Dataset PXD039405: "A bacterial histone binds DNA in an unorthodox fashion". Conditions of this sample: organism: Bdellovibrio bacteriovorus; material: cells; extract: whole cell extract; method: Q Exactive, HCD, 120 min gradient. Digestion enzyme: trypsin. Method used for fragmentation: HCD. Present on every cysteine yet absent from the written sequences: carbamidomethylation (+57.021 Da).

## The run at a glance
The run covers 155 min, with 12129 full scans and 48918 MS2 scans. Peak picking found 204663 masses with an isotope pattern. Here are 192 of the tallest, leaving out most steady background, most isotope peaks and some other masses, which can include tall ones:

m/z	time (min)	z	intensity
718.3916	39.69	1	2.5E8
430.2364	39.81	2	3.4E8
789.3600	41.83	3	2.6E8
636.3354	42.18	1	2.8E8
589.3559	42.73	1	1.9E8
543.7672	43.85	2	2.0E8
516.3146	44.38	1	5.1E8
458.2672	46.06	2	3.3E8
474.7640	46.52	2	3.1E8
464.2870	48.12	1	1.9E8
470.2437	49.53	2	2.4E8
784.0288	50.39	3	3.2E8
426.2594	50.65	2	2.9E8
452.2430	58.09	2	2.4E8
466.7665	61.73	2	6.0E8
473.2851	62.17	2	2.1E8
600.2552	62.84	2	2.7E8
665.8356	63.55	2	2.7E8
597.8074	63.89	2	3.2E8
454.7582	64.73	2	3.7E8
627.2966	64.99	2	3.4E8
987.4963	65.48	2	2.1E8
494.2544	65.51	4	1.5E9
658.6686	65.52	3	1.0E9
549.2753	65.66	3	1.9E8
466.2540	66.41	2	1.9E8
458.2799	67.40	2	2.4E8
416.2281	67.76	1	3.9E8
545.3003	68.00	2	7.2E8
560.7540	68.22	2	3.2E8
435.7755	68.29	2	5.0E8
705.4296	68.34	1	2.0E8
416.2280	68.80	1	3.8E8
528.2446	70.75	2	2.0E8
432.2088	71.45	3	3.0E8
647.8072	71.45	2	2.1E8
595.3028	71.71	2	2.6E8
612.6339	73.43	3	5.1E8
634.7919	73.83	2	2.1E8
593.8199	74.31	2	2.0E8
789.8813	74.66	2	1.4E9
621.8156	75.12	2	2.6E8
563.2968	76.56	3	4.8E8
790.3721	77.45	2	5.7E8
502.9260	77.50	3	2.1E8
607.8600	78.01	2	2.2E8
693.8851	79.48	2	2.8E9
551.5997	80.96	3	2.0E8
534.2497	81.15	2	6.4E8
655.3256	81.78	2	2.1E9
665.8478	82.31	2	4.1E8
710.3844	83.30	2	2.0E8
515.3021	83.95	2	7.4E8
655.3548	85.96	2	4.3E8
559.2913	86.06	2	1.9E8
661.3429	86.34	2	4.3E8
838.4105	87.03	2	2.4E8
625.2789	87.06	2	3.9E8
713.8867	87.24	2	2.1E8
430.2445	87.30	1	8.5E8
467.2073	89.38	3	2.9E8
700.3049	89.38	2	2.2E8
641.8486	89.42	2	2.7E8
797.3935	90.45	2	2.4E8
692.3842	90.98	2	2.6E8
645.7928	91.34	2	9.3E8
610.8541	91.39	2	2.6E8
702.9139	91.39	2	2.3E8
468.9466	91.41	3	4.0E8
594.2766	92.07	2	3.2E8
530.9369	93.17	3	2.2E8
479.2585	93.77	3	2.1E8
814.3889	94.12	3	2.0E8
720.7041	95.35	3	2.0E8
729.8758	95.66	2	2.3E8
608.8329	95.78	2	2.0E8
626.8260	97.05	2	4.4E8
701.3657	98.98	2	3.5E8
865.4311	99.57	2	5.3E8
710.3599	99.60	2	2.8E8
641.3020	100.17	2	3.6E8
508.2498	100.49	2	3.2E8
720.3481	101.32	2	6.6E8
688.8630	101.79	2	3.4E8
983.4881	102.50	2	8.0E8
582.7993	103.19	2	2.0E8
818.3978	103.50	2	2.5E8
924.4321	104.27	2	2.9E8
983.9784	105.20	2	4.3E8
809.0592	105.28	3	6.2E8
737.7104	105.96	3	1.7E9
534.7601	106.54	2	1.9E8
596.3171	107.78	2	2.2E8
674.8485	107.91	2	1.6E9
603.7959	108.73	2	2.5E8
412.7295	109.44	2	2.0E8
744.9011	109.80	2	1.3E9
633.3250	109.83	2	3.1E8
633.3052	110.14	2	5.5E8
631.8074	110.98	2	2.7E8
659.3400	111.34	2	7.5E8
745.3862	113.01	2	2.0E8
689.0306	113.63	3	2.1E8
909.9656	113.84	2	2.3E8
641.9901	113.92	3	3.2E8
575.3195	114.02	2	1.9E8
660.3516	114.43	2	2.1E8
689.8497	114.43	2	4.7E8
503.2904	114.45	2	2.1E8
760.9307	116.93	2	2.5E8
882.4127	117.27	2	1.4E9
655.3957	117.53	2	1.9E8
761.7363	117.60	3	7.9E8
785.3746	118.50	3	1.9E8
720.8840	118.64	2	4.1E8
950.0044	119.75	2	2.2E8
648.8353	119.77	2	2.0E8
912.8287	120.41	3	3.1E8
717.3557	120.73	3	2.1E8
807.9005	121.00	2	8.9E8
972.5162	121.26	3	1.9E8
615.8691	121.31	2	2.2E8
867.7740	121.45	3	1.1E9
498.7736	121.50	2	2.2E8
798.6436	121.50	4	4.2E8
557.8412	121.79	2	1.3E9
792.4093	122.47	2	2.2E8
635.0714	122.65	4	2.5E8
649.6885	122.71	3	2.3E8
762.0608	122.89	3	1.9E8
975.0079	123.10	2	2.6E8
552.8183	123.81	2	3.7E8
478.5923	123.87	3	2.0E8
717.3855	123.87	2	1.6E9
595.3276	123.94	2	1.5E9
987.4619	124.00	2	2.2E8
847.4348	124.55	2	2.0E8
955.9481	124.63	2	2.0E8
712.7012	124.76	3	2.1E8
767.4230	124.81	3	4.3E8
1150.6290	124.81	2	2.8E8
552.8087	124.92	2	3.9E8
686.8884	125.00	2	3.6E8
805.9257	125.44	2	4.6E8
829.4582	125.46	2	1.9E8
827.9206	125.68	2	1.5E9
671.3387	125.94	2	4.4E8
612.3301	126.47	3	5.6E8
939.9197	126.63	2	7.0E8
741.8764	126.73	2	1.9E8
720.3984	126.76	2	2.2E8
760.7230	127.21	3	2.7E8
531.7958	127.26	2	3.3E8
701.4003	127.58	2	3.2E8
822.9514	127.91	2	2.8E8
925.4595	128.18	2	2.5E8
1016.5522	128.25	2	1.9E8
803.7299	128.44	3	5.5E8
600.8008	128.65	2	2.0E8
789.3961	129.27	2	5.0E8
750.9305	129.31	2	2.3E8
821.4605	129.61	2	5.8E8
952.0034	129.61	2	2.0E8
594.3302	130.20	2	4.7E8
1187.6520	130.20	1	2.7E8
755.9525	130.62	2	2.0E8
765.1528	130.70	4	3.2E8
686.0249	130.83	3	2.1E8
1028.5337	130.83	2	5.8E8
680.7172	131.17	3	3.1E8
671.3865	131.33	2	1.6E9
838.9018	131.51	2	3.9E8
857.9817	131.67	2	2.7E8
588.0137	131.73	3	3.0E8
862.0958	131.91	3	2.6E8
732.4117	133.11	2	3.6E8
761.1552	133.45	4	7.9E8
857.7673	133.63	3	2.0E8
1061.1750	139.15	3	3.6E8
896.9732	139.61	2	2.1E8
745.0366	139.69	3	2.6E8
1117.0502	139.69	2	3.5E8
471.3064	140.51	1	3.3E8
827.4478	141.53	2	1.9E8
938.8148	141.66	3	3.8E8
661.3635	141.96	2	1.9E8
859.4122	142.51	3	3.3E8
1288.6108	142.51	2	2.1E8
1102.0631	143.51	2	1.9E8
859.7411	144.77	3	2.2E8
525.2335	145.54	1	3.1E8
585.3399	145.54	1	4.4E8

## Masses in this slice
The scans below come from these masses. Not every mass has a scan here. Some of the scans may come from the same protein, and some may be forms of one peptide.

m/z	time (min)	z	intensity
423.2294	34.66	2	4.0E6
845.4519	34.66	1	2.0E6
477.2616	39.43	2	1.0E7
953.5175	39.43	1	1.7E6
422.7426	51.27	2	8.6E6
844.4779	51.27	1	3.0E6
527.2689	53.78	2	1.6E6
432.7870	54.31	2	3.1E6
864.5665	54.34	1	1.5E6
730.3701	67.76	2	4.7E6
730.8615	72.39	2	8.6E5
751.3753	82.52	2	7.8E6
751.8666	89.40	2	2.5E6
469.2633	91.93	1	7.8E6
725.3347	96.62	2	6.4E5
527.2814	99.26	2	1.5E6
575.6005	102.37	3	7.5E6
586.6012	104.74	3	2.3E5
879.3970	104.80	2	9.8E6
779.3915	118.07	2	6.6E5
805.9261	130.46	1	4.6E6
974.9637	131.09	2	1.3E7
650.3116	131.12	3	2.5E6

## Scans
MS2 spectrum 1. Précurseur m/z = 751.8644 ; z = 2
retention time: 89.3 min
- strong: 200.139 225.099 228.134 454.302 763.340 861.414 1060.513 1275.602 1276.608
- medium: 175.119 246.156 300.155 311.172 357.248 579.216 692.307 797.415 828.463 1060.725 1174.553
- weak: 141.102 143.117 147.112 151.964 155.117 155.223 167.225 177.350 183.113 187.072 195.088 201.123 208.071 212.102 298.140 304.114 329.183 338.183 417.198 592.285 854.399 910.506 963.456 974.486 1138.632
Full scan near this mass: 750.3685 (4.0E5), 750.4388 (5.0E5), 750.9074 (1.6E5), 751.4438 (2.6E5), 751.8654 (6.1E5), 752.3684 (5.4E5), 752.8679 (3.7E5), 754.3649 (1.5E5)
Best candidate: unidentified

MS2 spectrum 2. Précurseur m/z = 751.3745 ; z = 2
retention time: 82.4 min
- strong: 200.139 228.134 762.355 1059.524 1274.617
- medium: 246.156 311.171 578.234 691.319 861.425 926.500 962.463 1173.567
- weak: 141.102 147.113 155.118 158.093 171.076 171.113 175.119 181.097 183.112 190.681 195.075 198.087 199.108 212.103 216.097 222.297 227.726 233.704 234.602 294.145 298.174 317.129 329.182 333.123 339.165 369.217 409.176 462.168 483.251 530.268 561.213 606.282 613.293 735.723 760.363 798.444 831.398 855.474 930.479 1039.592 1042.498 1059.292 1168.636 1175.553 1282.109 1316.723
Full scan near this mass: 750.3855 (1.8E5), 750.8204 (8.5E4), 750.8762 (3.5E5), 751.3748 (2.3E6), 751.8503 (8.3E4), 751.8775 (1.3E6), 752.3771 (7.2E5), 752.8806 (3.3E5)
Best candidate: NITNPTVALGCDAR
Reliability: 0.99
Ions assigned:
- y10, 1059.524
- a2, 200.139
- y7, 762.355
- y12, 1274.617
- b2, 228.134
- y2, 246.156
- y11, 1173.567
- y5, 578.234
- y8, 861.425
- y6, 691.319
- b3-H2O, 311.171
- b3, 329.182
- internal TN, 216.097
- y10 2+, 530.268
- internal PT, 199.108
- y1, 175.119
- y10-NH3, 1042.498
- y5-NH3, 561.213
- internal VA, 171.113
- internal NP, 212.103
- internal PT-H2O, 181.097
- internal TN-H2O, 198.087
- internal PTV, 298.174
- y1-NH3, 158.093

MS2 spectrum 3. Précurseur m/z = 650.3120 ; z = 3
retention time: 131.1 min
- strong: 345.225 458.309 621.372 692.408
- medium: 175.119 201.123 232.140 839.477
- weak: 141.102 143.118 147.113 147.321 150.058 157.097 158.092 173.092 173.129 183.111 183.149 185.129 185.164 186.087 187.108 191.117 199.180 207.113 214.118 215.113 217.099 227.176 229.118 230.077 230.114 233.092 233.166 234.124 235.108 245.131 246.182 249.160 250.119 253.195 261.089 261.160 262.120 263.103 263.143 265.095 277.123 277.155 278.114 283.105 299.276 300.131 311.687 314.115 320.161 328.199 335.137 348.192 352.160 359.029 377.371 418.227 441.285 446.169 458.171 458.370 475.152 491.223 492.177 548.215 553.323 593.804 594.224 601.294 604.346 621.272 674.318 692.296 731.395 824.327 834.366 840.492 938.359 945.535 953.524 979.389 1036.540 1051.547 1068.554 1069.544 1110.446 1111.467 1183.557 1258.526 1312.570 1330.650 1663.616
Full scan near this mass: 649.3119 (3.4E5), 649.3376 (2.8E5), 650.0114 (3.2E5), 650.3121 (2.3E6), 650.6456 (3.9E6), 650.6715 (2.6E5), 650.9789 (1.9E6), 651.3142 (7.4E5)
Best candidate: GVYNGQFDDNFAYLLGR
Reliability: 0.99
Ions assigned:
- y5, 621.372
- y6, 692.408
- y4, 458.309
- y3, 345.225
- y2, 232.140
- y7, 839.477
- y1, 175.119
- internal YN, 278.114
- internal YL-CO, 249.160
- internal YL, 277.155
- y3-NH3, 328.199
- internal AY, 235.108
- b2, 157.097
- y2-NH3, 215.113
- y5-NH3, 604.346
- y1-NH3, 158.092
- y8, 953.524
- internal LL-CO, 199.180
- y11, 1330.650
- b10, 1110.446
- y9, 1068.554
- internal GQ, 186.087
- internal YNG, 335.137
- internal AY-CO, 207.113
- internal LL, 227.176
- internal AYL, 348.192
- internal DN, 230.077
- internal NGQ, 300.131
- b5, 491.223
- internal NF-CO, 234.124
- internal FD, 263.103
- y4-NH3, 441.285
- b3, 320.161
- internal NF, 262.120
- internal YN-CO, 250.119

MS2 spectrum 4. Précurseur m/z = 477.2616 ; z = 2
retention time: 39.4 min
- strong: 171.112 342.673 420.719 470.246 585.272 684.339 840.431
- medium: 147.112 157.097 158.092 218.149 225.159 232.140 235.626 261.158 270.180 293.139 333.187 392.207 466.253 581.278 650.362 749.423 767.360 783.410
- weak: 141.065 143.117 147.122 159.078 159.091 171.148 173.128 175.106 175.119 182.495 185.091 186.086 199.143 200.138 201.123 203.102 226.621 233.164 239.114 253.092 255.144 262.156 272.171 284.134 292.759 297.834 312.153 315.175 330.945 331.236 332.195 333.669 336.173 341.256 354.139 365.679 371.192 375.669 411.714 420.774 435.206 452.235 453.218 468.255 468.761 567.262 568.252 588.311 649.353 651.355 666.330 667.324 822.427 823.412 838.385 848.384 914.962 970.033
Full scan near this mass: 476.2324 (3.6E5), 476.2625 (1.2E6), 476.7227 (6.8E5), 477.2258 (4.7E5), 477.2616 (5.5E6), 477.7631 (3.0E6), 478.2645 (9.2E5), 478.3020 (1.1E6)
Best candidate: IGVVDHTGR
Reliability: 0.99
Ions assigned:
- y4, 470.246
- y6, 684.339
- y5, 585.272
- y8, 840.431
- y8 2+, 420.719
- b2, 171.112
- y6 2+, 342.673
- b3, 270.180
- y7 2+, 392.207
- y3, 333.187
- y7, 783.410
- y4 2+, 235.626
- y5 2+, 293.139
- y2, 232.140
- y1-NH3, 158.092
- internal GV, 157.097
- internal VV-CO, 171.148
- y1, 175.119
- y6-H2O 2+, 333.669
- y8-H2O 2+, 411.714
- y5-NH3, 568.252
- internal DH, 253.092
- y4-NH3, 453.218
- parent-H2O 2+ iso1, 468.761
- y6-H2O, 666.330
- y5-H2O, 567.262
- parent-H2O 2+, 468.255
- y4-H2O, 452.235
- a2, 143.117
- y3-H2O, 315.175
- y8-H2O, 822.427
- internal HT, 239.114
- y4-H2O 2+, 226.621
- y5-H2O 2+, 284.134
- internal VV, 199.143
- internal GVVD, 371.192
- internal DHT, 354.139

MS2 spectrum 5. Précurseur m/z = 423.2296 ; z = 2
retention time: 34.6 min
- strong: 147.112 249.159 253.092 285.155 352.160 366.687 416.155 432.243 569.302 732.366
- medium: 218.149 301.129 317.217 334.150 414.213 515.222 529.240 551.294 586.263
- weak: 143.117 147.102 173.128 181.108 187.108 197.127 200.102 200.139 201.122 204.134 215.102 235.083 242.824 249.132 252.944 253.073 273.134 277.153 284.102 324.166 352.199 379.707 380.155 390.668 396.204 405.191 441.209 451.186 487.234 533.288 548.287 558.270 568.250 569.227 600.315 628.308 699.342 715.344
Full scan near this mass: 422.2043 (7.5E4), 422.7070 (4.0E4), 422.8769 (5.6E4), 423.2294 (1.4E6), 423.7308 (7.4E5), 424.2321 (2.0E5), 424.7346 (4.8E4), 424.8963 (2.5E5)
Best candidate: LYHDVAK
Reliability: 0.99
Ions assigned:
- y5, 569.302
- a2, 249.159
- internal HD, 253.092
- y5 2+, 285.155
- internal HDV, 352.160
- y4, 432.243
- y6, 732.366
- y1, 147.112
- y6 2+, 366.687
- internal YHD, 416.155
- y3, 317.217
- b4, 529.240
- y2, 218.149
- internal YH, 301.129
- b3, 414.213
- internal YHDV, 515.222
- y5-H2O, 551.294
- b5, 628.308
- internal DV, 215.102
- b2, 277.153
- b3-H2O, 396.204
- internal YH-CO, 273.134
- b6, 699.342
- y2-H2O, 200.139
- a5, 600.315
- internal DV-CO, 187.108
- y6-NH3, 715.344
- y2-NH3, 201.122

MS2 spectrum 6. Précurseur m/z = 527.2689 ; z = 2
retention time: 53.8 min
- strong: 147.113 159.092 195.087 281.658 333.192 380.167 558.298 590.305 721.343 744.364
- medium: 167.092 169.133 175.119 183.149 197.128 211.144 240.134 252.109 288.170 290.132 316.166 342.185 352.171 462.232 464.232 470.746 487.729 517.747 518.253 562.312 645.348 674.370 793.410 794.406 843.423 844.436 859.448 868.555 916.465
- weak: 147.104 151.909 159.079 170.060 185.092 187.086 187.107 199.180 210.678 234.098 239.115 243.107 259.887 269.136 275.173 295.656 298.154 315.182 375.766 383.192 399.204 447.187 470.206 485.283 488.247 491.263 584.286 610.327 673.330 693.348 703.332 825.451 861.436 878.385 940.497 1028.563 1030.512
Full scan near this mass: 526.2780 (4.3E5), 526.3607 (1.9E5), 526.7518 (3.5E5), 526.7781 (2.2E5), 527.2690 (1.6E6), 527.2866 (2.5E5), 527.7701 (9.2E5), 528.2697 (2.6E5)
Best candidate: HGGQPIMWK
Reliability: 0.99
Ions assigned:
- b4, 380.167
- imm(W), 159.092
- b7, 721.343
- y2, 333.192
- b6, 590.305
- y1, 147.113
- b2, 195.087
- y3, 464.232
- internal PI-CO, 183.149
- y5, 674.370
- y8, 916.465
- a6, 562.312
- a2, 167.092
- internal PI, 211.144
- b7-H2O 2+, 352.171
- internal PIM, 342.185
- y2-NH3, 316.166
- b3, 252.109
- y7, 859.448
- a7, 693.348
- b6 2+, 295.656
- b7-H2O, 703.332
- y2-H2O, 315.182
- b3-H2O, 234.098
- b5 2+, 239.115
- internal GGQ, 243.107

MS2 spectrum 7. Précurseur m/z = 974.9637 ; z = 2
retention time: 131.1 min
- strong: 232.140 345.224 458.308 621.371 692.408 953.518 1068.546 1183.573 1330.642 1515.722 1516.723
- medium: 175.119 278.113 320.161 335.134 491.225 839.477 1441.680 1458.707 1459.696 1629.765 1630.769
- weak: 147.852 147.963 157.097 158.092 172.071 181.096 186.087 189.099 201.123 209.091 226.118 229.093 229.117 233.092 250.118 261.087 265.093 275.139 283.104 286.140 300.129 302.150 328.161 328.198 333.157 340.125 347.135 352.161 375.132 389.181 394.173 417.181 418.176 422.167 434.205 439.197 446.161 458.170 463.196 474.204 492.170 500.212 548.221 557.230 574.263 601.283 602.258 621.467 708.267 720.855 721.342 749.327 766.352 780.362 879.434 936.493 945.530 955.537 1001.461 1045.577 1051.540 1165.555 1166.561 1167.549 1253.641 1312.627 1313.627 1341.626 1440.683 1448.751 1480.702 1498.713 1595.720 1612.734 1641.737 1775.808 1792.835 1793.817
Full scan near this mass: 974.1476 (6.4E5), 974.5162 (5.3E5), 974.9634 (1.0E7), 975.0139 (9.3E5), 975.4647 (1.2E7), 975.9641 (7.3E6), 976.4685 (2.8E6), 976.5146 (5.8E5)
The same neutral mass as scan 3, at another charge and at about the same time. The peaks in common include that scan's y3, y4, y5, y6, y7, y8, y9 and y11.
Best candidate: GVYNGQFDDNFAYLLGR
Reliability: 0.99
Ions assigned:
- y11, 1330.642
- y10, 1183.573
- y2, 232.140
- y4, 458.308
- y13 iso1, 1516.723
- y13, 1515.722
- y8, 953.518
- y3, 345.224
- y5, 621.371
- y9, 1068.546
- y6, 692.408
- internal YN, 278.113
- y7, 839.477
- y14 iso1, 1630.769
- internal YNG, 335.134
- y14, 1629.765
- y12, 1458.707
- y1, 175.119
- b5, 491.225
- b3, 320.161
- y12-NH3, 1441.680
- internal NGQ, 300.129
- y14-NH3, 1612.734
- b6-NH3, 602.258
- internal NG, 172.071
- b2, 157.097
- internal GQ, 186.087
- internal YNGQ, 463.196
- internal YN-CO, 250.118
- y10-H2O iso1, 1166.561
- y11-NH3, 1313.627
- b4, 434.205
- y3-NH3, 328.198
- b4-NH3, 417.181
- b7-NH3, 749.327
- internal GQF, 333.157
- y12-NH3 2+, 721.342
- y11-H2O, 1312.627
- y10-H2O, 1165.555
- y12-H2O 2+, 720.855
- y1-NH3, 158.092
- b3-H2O, 302.150
- y12-H2O, 1440.683
- y15-NH3, 1775.808
- internal FDDN, 492.170
- y15, 1792.835
- b7, 766.352
- y8-NH3, 936.493

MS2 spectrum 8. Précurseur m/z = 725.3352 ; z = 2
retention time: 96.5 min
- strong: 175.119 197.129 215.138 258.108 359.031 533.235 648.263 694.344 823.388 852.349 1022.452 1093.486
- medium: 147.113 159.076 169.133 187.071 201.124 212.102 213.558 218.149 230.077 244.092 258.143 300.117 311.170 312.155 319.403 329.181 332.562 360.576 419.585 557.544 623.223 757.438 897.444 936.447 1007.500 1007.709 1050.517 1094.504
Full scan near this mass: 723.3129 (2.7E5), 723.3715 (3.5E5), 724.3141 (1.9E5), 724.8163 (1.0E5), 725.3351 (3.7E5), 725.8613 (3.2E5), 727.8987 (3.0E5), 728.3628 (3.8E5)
Best candidate: EGAVAGIGFDGDADR
Reliability: 0.99
Ions assigned:
- y8, 852.349
- y10, 1022.452
- b3, 258.108
- y11, 1093.486
- y5, 533.235
- y1, 175.119
- y6, 648.263
- internal GDA, 244.092
- a2, 159.076
- b2, 187.071

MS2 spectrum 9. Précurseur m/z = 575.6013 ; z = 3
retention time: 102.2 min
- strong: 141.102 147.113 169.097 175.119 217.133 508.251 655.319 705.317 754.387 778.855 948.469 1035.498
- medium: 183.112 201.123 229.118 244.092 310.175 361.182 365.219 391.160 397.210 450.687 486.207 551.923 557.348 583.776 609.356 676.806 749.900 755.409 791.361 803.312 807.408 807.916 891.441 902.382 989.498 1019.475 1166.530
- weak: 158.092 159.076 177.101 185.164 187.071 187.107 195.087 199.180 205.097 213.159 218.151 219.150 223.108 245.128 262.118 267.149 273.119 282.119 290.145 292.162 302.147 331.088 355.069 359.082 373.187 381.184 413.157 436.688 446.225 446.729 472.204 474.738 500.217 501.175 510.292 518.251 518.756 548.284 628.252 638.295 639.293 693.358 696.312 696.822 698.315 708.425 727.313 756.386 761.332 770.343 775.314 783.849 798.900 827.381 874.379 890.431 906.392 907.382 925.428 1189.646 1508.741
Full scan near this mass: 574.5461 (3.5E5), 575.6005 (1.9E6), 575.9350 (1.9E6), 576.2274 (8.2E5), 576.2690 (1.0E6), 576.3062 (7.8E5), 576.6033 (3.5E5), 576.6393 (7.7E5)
Best candidate: APFGGEMSGHVFFADR
Reliability: 0.99
Ions assigned:
- y5, 655.319
- y6, 754.387
- y13 2+, 705.317
- y9, 1035.498
- y1, 175.119
- internal PF-CO, 217.133
- a2, 141.102
- y14 2+, 778.855
- y8, 948.469
- b2, 169.097
- y4, 508.251
- y15 3+, 551.923
- y10 2+, 583.776
- internal GGE, 244.092
- y7, 891.441
- y12 2+, 676.806
- y10, 1166.530
- y3, 361.182
- b10 2+, 486.207
- internal FGGE, 391.160
- internal PF, 245.128
- internal FGG, 262.118
- y13-H2O 2+, 696.312
- internal SGH, 282.119
- y15 2+, 827.381
- y7 2+, 446.225
- internal GE, 187.071
- y8 2+, 474.738
- internal FG, 205.097
- y11-H2O 2+, 639.293
- y9 2+, 518.251
- y2, 290.145
- y2-NH3, 273.119
- y14-NH3 2+, 770.343
- y1-NH3, 158.092
- b4, 373.187
- internal GE-CO, 159.076
- internal MSGH, 413.157
- y5-NH3, 638.295
- internal FG-CO, 177.101
- internal GH, 195.087

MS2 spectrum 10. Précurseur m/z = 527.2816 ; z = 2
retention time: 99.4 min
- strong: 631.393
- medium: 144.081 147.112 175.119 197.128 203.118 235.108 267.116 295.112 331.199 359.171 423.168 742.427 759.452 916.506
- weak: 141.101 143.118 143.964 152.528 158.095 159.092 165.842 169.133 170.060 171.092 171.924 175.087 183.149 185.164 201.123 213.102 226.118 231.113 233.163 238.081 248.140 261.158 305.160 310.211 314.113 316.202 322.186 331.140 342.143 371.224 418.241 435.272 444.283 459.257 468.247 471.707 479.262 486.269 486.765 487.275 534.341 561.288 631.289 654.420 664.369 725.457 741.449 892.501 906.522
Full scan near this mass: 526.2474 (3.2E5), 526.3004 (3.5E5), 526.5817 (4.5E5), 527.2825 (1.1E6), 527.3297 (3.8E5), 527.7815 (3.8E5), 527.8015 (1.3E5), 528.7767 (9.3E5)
Best candidate: M[Oxidation]FQPVIFR
Reliability: 0.99
Ions assigned:
- y5, 631.393
- a2, 267.116
- y6, 759.452
- y1, 175.119
- y6-NH3, 742.427
- b3-CH4SO, 359.171
- b3, 423.168
- b2, 295.112
- internal PV, 197.128
- y7, 906.522
- y3, 435.272
- y2, 322.186
- y2-NH3, 305.160
- b2-CH4SO, 231.113
- y4, 534.341
- internal IF-CO, 233.163
- y1-NH3, 158.095
- internal IF, 261.158
- internal PVI, 310.211
- y5 2+, 316.202
- internal PV-CO, 169.133
- internal QP, 226.118
- y3-NH3, 418.241

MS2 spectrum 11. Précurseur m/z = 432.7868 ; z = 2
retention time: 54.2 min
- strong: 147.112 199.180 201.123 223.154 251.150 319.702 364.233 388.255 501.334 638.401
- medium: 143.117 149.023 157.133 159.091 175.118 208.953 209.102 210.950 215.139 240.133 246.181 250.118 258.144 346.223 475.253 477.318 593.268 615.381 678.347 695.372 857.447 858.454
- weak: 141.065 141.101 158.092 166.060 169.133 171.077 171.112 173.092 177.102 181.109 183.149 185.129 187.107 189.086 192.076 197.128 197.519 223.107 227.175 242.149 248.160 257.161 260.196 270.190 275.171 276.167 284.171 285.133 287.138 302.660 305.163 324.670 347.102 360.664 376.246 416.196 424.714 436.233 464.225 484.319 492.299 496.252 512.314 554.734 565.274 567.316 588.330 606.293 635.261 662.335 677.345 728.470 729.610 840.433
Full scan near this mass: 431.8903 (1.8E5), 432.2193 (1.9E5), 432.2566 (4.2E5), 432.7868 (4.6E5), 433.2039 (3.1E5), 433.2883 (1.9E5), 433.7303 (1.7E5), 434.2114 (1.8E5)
Best candidate: LLHIIQK
Reliability: 0.99
Ions assigned:
- b3, 364.233
- y5 2+, 319.702
- y1, 147.112
- y5, 638.401
- a2, 199.180
- y3, 388.255
- y4, 501.334
- b3-H2O, 346.223
- b4, 477.318
- y2-NH3, 258.144
- y2-H2O, 257.161
- y6 2+, 376.246
- b2, 227.175
- y2, 275.171

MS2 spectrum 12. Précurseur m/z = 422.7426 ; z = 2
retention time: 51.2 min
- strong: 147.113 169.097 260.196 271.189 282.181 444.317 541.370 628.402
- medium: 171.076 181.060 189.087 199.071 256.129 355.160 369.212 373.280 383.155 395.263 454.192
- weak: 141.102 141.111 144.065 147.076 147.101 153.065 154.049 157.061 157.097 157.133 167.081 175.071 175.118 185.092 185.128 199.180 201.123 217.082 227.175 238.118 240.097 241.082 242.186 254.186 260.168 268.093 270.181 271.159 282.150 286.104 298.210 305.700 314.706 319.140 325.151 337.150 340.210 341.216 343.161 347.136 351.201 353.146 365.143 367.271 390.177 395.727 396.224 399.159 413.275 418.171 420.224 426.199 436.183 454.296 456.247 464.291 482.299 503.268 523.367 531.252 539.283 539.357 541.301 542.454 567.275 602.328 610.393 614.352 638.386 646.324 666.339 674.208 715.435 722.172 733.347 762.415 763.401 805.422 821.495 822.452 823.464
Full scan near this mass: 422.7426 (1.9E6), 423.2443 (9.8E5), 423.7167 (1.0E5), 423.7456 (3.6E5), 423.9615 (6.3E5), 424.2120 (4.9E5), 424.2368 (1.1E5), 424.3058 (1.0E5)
Best candidate: ESSPAIIK
Reliability: 0.99
Ions assigned:
- y5, 541.370
- y5 2+, 271.189
- y2, 260.196
- internal PAI, 282.181
- y1, 147.113
- y4, 444.317
- internal PA, 169.097
- y6, 628.402
- y3, 373.280
- b4-H2O, 383.155
- b2-H2O, 199.071
- b5-H2O, 454.192
- internal SPA, 256.129
- internal SPAI, 369.212
- internal PAII, 395.263
- a2, 189.087
- internal PA-CO, 141.102
- y6-H2O 2+, 305.700
- y2-H2O, 242.186
- y7, 715.435
- internal SP-CO, 157.097
- internal SP, 185.092
- y6 2+, 314.706
- internal SPA-H2O, 238.118
- internal AI, 185.128
- internal II-CO, 199.180
- b2, 217.082
- internal AI-CO, 157.133
- internal SS-CO, 147.076
- internal SSPA, 343.161
- b3-H2O, 286.104
- internal SS, 175.071
- internal SP-H2O, 167.081
- internal II, 227.175
- internal SS-H2O, 157.061
- y6-H2O, 610.393
- b6-H2O, 567.275
- internal AII, 298.210

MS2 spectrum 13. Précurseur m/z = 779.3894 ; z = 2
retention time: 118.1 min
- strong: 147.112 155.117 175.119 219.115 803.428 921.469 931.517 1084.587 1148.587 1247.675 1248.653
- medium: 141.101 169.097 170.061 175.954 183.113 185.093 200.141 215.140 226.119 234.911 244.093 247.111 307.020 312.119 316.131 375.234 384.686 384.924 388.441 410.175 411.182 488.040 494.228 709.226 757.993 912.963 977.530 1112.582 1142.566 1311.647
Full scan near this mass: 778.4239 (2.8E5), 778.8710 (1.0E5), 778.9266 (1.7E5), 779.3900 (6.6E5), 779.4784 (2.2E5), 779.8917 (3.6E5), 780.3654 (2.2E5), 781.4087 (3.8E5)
Best candidate: M[Oxidation]VYGDELM[Oxidation]VIISR
Reliability: 0.90
Ions assigned:
- a2, 219.115
- y10, 1148.587
- y1, 175.119
- y11, 1311.647
- b2, 247.111
- y3, 375.234
- b3, 410.175
- b2-CH4SO, 183.113

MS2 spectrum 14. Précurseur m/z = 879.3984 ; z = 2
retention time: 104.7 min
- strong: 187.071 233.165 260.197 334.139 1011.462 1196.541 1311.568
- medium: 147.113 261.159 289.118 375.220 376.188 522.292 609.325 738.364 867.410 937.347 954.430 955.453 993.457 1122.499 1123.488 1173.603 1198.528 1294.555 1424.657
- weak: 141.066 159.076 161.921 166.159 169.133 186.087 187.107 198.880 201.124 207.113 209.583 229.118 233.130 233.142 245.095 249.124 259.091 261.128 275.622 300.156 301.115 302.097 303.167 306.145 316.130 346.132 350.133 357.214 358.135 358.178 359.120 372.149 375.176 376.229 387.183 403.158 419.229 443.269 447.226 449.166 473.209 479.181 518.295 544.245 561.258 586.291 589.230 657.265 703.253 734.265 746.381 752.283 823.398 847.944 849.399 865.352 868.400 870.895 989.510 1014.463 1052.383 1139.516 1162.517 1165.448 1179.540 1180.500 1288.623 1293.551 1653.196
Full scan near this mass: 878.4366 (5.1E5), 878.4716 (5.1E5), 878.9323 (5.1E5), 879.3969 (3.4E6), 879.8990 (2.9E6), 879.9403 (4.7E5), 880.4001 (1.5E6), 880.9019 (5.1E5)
Best candidate: GEFIDGQGSEESFDIK
Reliability: 0.99
Ions assigned:
- b3, 334.139
- y9, 1011.462
- y12, 1311.568
- y11, 1196.541
- b2, 187.071
- internal FI-CO, 233.165
- y2, 260.197
- y5, 609.325
- internal FID, 376.188
- y13, 1424.657
- y6, 738.364
- y4, 522.292
- y1, 147.113
- y8, 954.430
- y3, 375.220
- y12-NH3, 1294.555
- y10-NH3, 1122.499
- internal FI, 261.159
- y7, 867.410
- y9-H2O, 993.457
- y12-H2O, 1293.551
- a2, 159.076
- b4, 447.226
- a4, 419.229
- internal SFD, 350.133
- y10, 1139.516
- b3-H2O, 316.130
- a3, 306.145
- internal ID, 229.118
- b5-H2O, 544.245
- internal DGQG, 358.135
- internal DGQ, 301.115
- y7-H2O, 849.399
- y10-H2O 2+, 561.258
- internal EE, 259.091
- y3-H2O, 357.214
- internal GQ, 186.087
- internal ID-CO, 201.124

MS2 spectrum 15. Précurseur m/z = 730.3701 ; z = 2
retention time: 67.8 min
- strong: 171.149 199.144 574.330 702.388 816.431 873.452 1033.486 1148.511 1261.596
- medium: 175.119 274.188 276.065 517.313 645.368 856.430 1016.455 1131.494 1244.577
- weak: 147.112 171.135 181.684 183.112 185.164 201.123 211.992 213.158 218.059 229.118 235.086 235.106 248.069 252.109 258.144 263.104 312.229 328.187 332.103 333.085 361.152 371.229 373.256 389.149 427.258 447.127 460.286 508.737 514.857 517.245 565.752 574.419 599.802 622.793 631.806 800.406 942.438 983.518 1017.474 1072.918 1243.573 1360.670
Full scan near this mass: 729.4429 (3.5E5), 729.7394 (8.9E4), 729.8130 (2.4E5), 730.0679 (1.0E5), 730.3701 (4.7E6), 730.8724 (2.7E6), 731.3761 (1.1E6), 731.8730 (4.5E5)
Best candidate: VVLDCGNGAGGSVVR
Reliability: 0.99
Ions assigned:
- y12, 1148.511
- b2, 199.144
- a2, 171.149
- y11, 1033.486
- y10, 873.452
- y13, 1261.596
- y8, 702.388
- y6, 574.330
- y9, 816.431
- y7, 645.368
- y1, 175.119
- y12-NH3, 1131.494
- internal DC, 276.065
- y10-NH3, 856.430
- y5, 517.313
- y13-NH3, 1244.577
- y11-NH3, 1016.455
- y2, 274.188
- b4, 427.258
- internal LDC, 389.149
- y11-NH3 2+, 508.737
- internal LD, 229.118
- y4, 460.286
- b3, 312.229
- y11 2+, 517.245
- internal VL-CO, 185.164
- internal VLD, 328.187
- internal LD-CO, 201.123
- y13-H2O, 1243.573
- internal CGN, 332.103
- y14, 1360.670
- internal CG, 218.059
- y12-H2O 2+, 565.752
- y3, 373.256
- y13-NH3 2+, 622.793
- internal VL, 213.158
- internal DC-CO, 248.069
- internal DCG, 333.085
- internal DCGN, 447.127

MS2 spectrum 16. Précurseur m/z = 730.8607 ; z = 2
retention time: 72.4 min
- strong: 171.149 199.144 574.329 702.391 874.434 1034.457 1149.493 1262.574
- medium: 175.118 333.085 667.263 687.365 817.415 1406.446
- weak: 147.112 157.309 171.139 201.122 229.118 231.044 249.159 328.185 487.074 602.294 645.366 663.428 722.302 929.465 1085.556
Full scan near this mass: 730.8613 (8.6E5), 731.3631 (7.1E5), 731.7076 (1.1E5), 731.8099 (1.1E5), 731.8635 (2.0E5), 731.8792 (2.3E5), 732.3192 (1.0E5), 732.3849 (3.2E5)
Against scan 15, this peptide measures about 0.98 Da heavier. Recurring here: that scan's b2, y1, y6, y7 and y8. Moved by the same mass: scan 15's y9 to 817.415, y10 to 874.434, y11 to 1034.457, y12 to 1149.493, y13 to 1262.574.
Best candidate: VVLDCGN[Deamidated]GAGGSVVR
Reliability: 0.99
Ions assigned:
- y8, 702.391
- y12, 1149.493
- a2, 171.149
- y10, 874.434
- y13, 1262.574
- b2, 199.144
- y11, 1034.457
- y6, 574.329
- internal DCG, 333.085
- y9, 817.415
- y1, 175.118
- y7, 645.366
- internal VLD, 328.185
- internal LD, 229.118
- internal LD-CO, 201.122

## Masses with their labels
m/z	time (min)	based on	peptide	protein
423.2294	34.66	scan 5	LYHDVAK	pmm
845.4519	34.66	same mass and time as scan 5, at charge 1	LYHDVAK	pmm
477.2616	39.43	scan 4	IGVVDHTGR	pmm
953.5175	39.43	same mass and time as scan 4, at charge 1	IGVVDHTGR	pmm
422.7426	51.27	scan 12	ESSPAIIK	pmm
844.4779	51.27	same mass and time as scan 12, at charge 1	ESSPAIIK	pmm
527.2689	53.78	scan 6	HGGQPIMWK	pmm
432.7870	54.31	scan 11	LLHIIQK	pmm
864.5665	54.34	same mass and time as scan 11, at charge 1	LLHIIQK	pmm
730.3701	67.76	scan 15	VVLDCGNGAGGSVVR	pmm
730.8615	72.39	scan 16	VVLDCGN[Deamidated]GAGGSVVR	pmm
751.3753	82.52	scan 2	NITNPTVALGCDAR	pmm
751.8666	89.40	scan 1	no label	-
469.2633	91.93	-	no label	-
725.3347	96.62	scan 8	EGAVAGIGFDGDADR	pmm
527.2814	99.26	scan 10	M[Oxidation]FQPVIFR	pmm
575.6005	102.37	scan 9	APFGGEMSGHVFFADR	pmm
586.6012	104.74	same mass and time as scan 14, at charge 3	GEFIDGQGSEESFDIK	pmm
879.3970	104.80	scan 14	GEFIDGQGSEESFDIK	pmm
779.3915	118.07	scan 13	M[Oxidation]VYGDELM[Oxidation]VIISR	pmm
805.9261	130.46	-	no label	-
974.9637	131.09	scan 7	GVYNGQFDDNFAYLLGR	pmm
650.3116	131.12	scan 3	GVYNGQFDDNFAYLLGR	pmm

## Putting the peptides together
- Scans 2, 3, 4, 5, 6, 7, 8, 9, 10, 11, 12, 13, 14, 15 and 16: 13 peptides of Pmm protein (pmm, Q6MRQ8). These scans cover residues 1-8, 14-30, 41-62, 130-152, 171-185, 229-265, 286-301 and 316-331 of its 455 residues.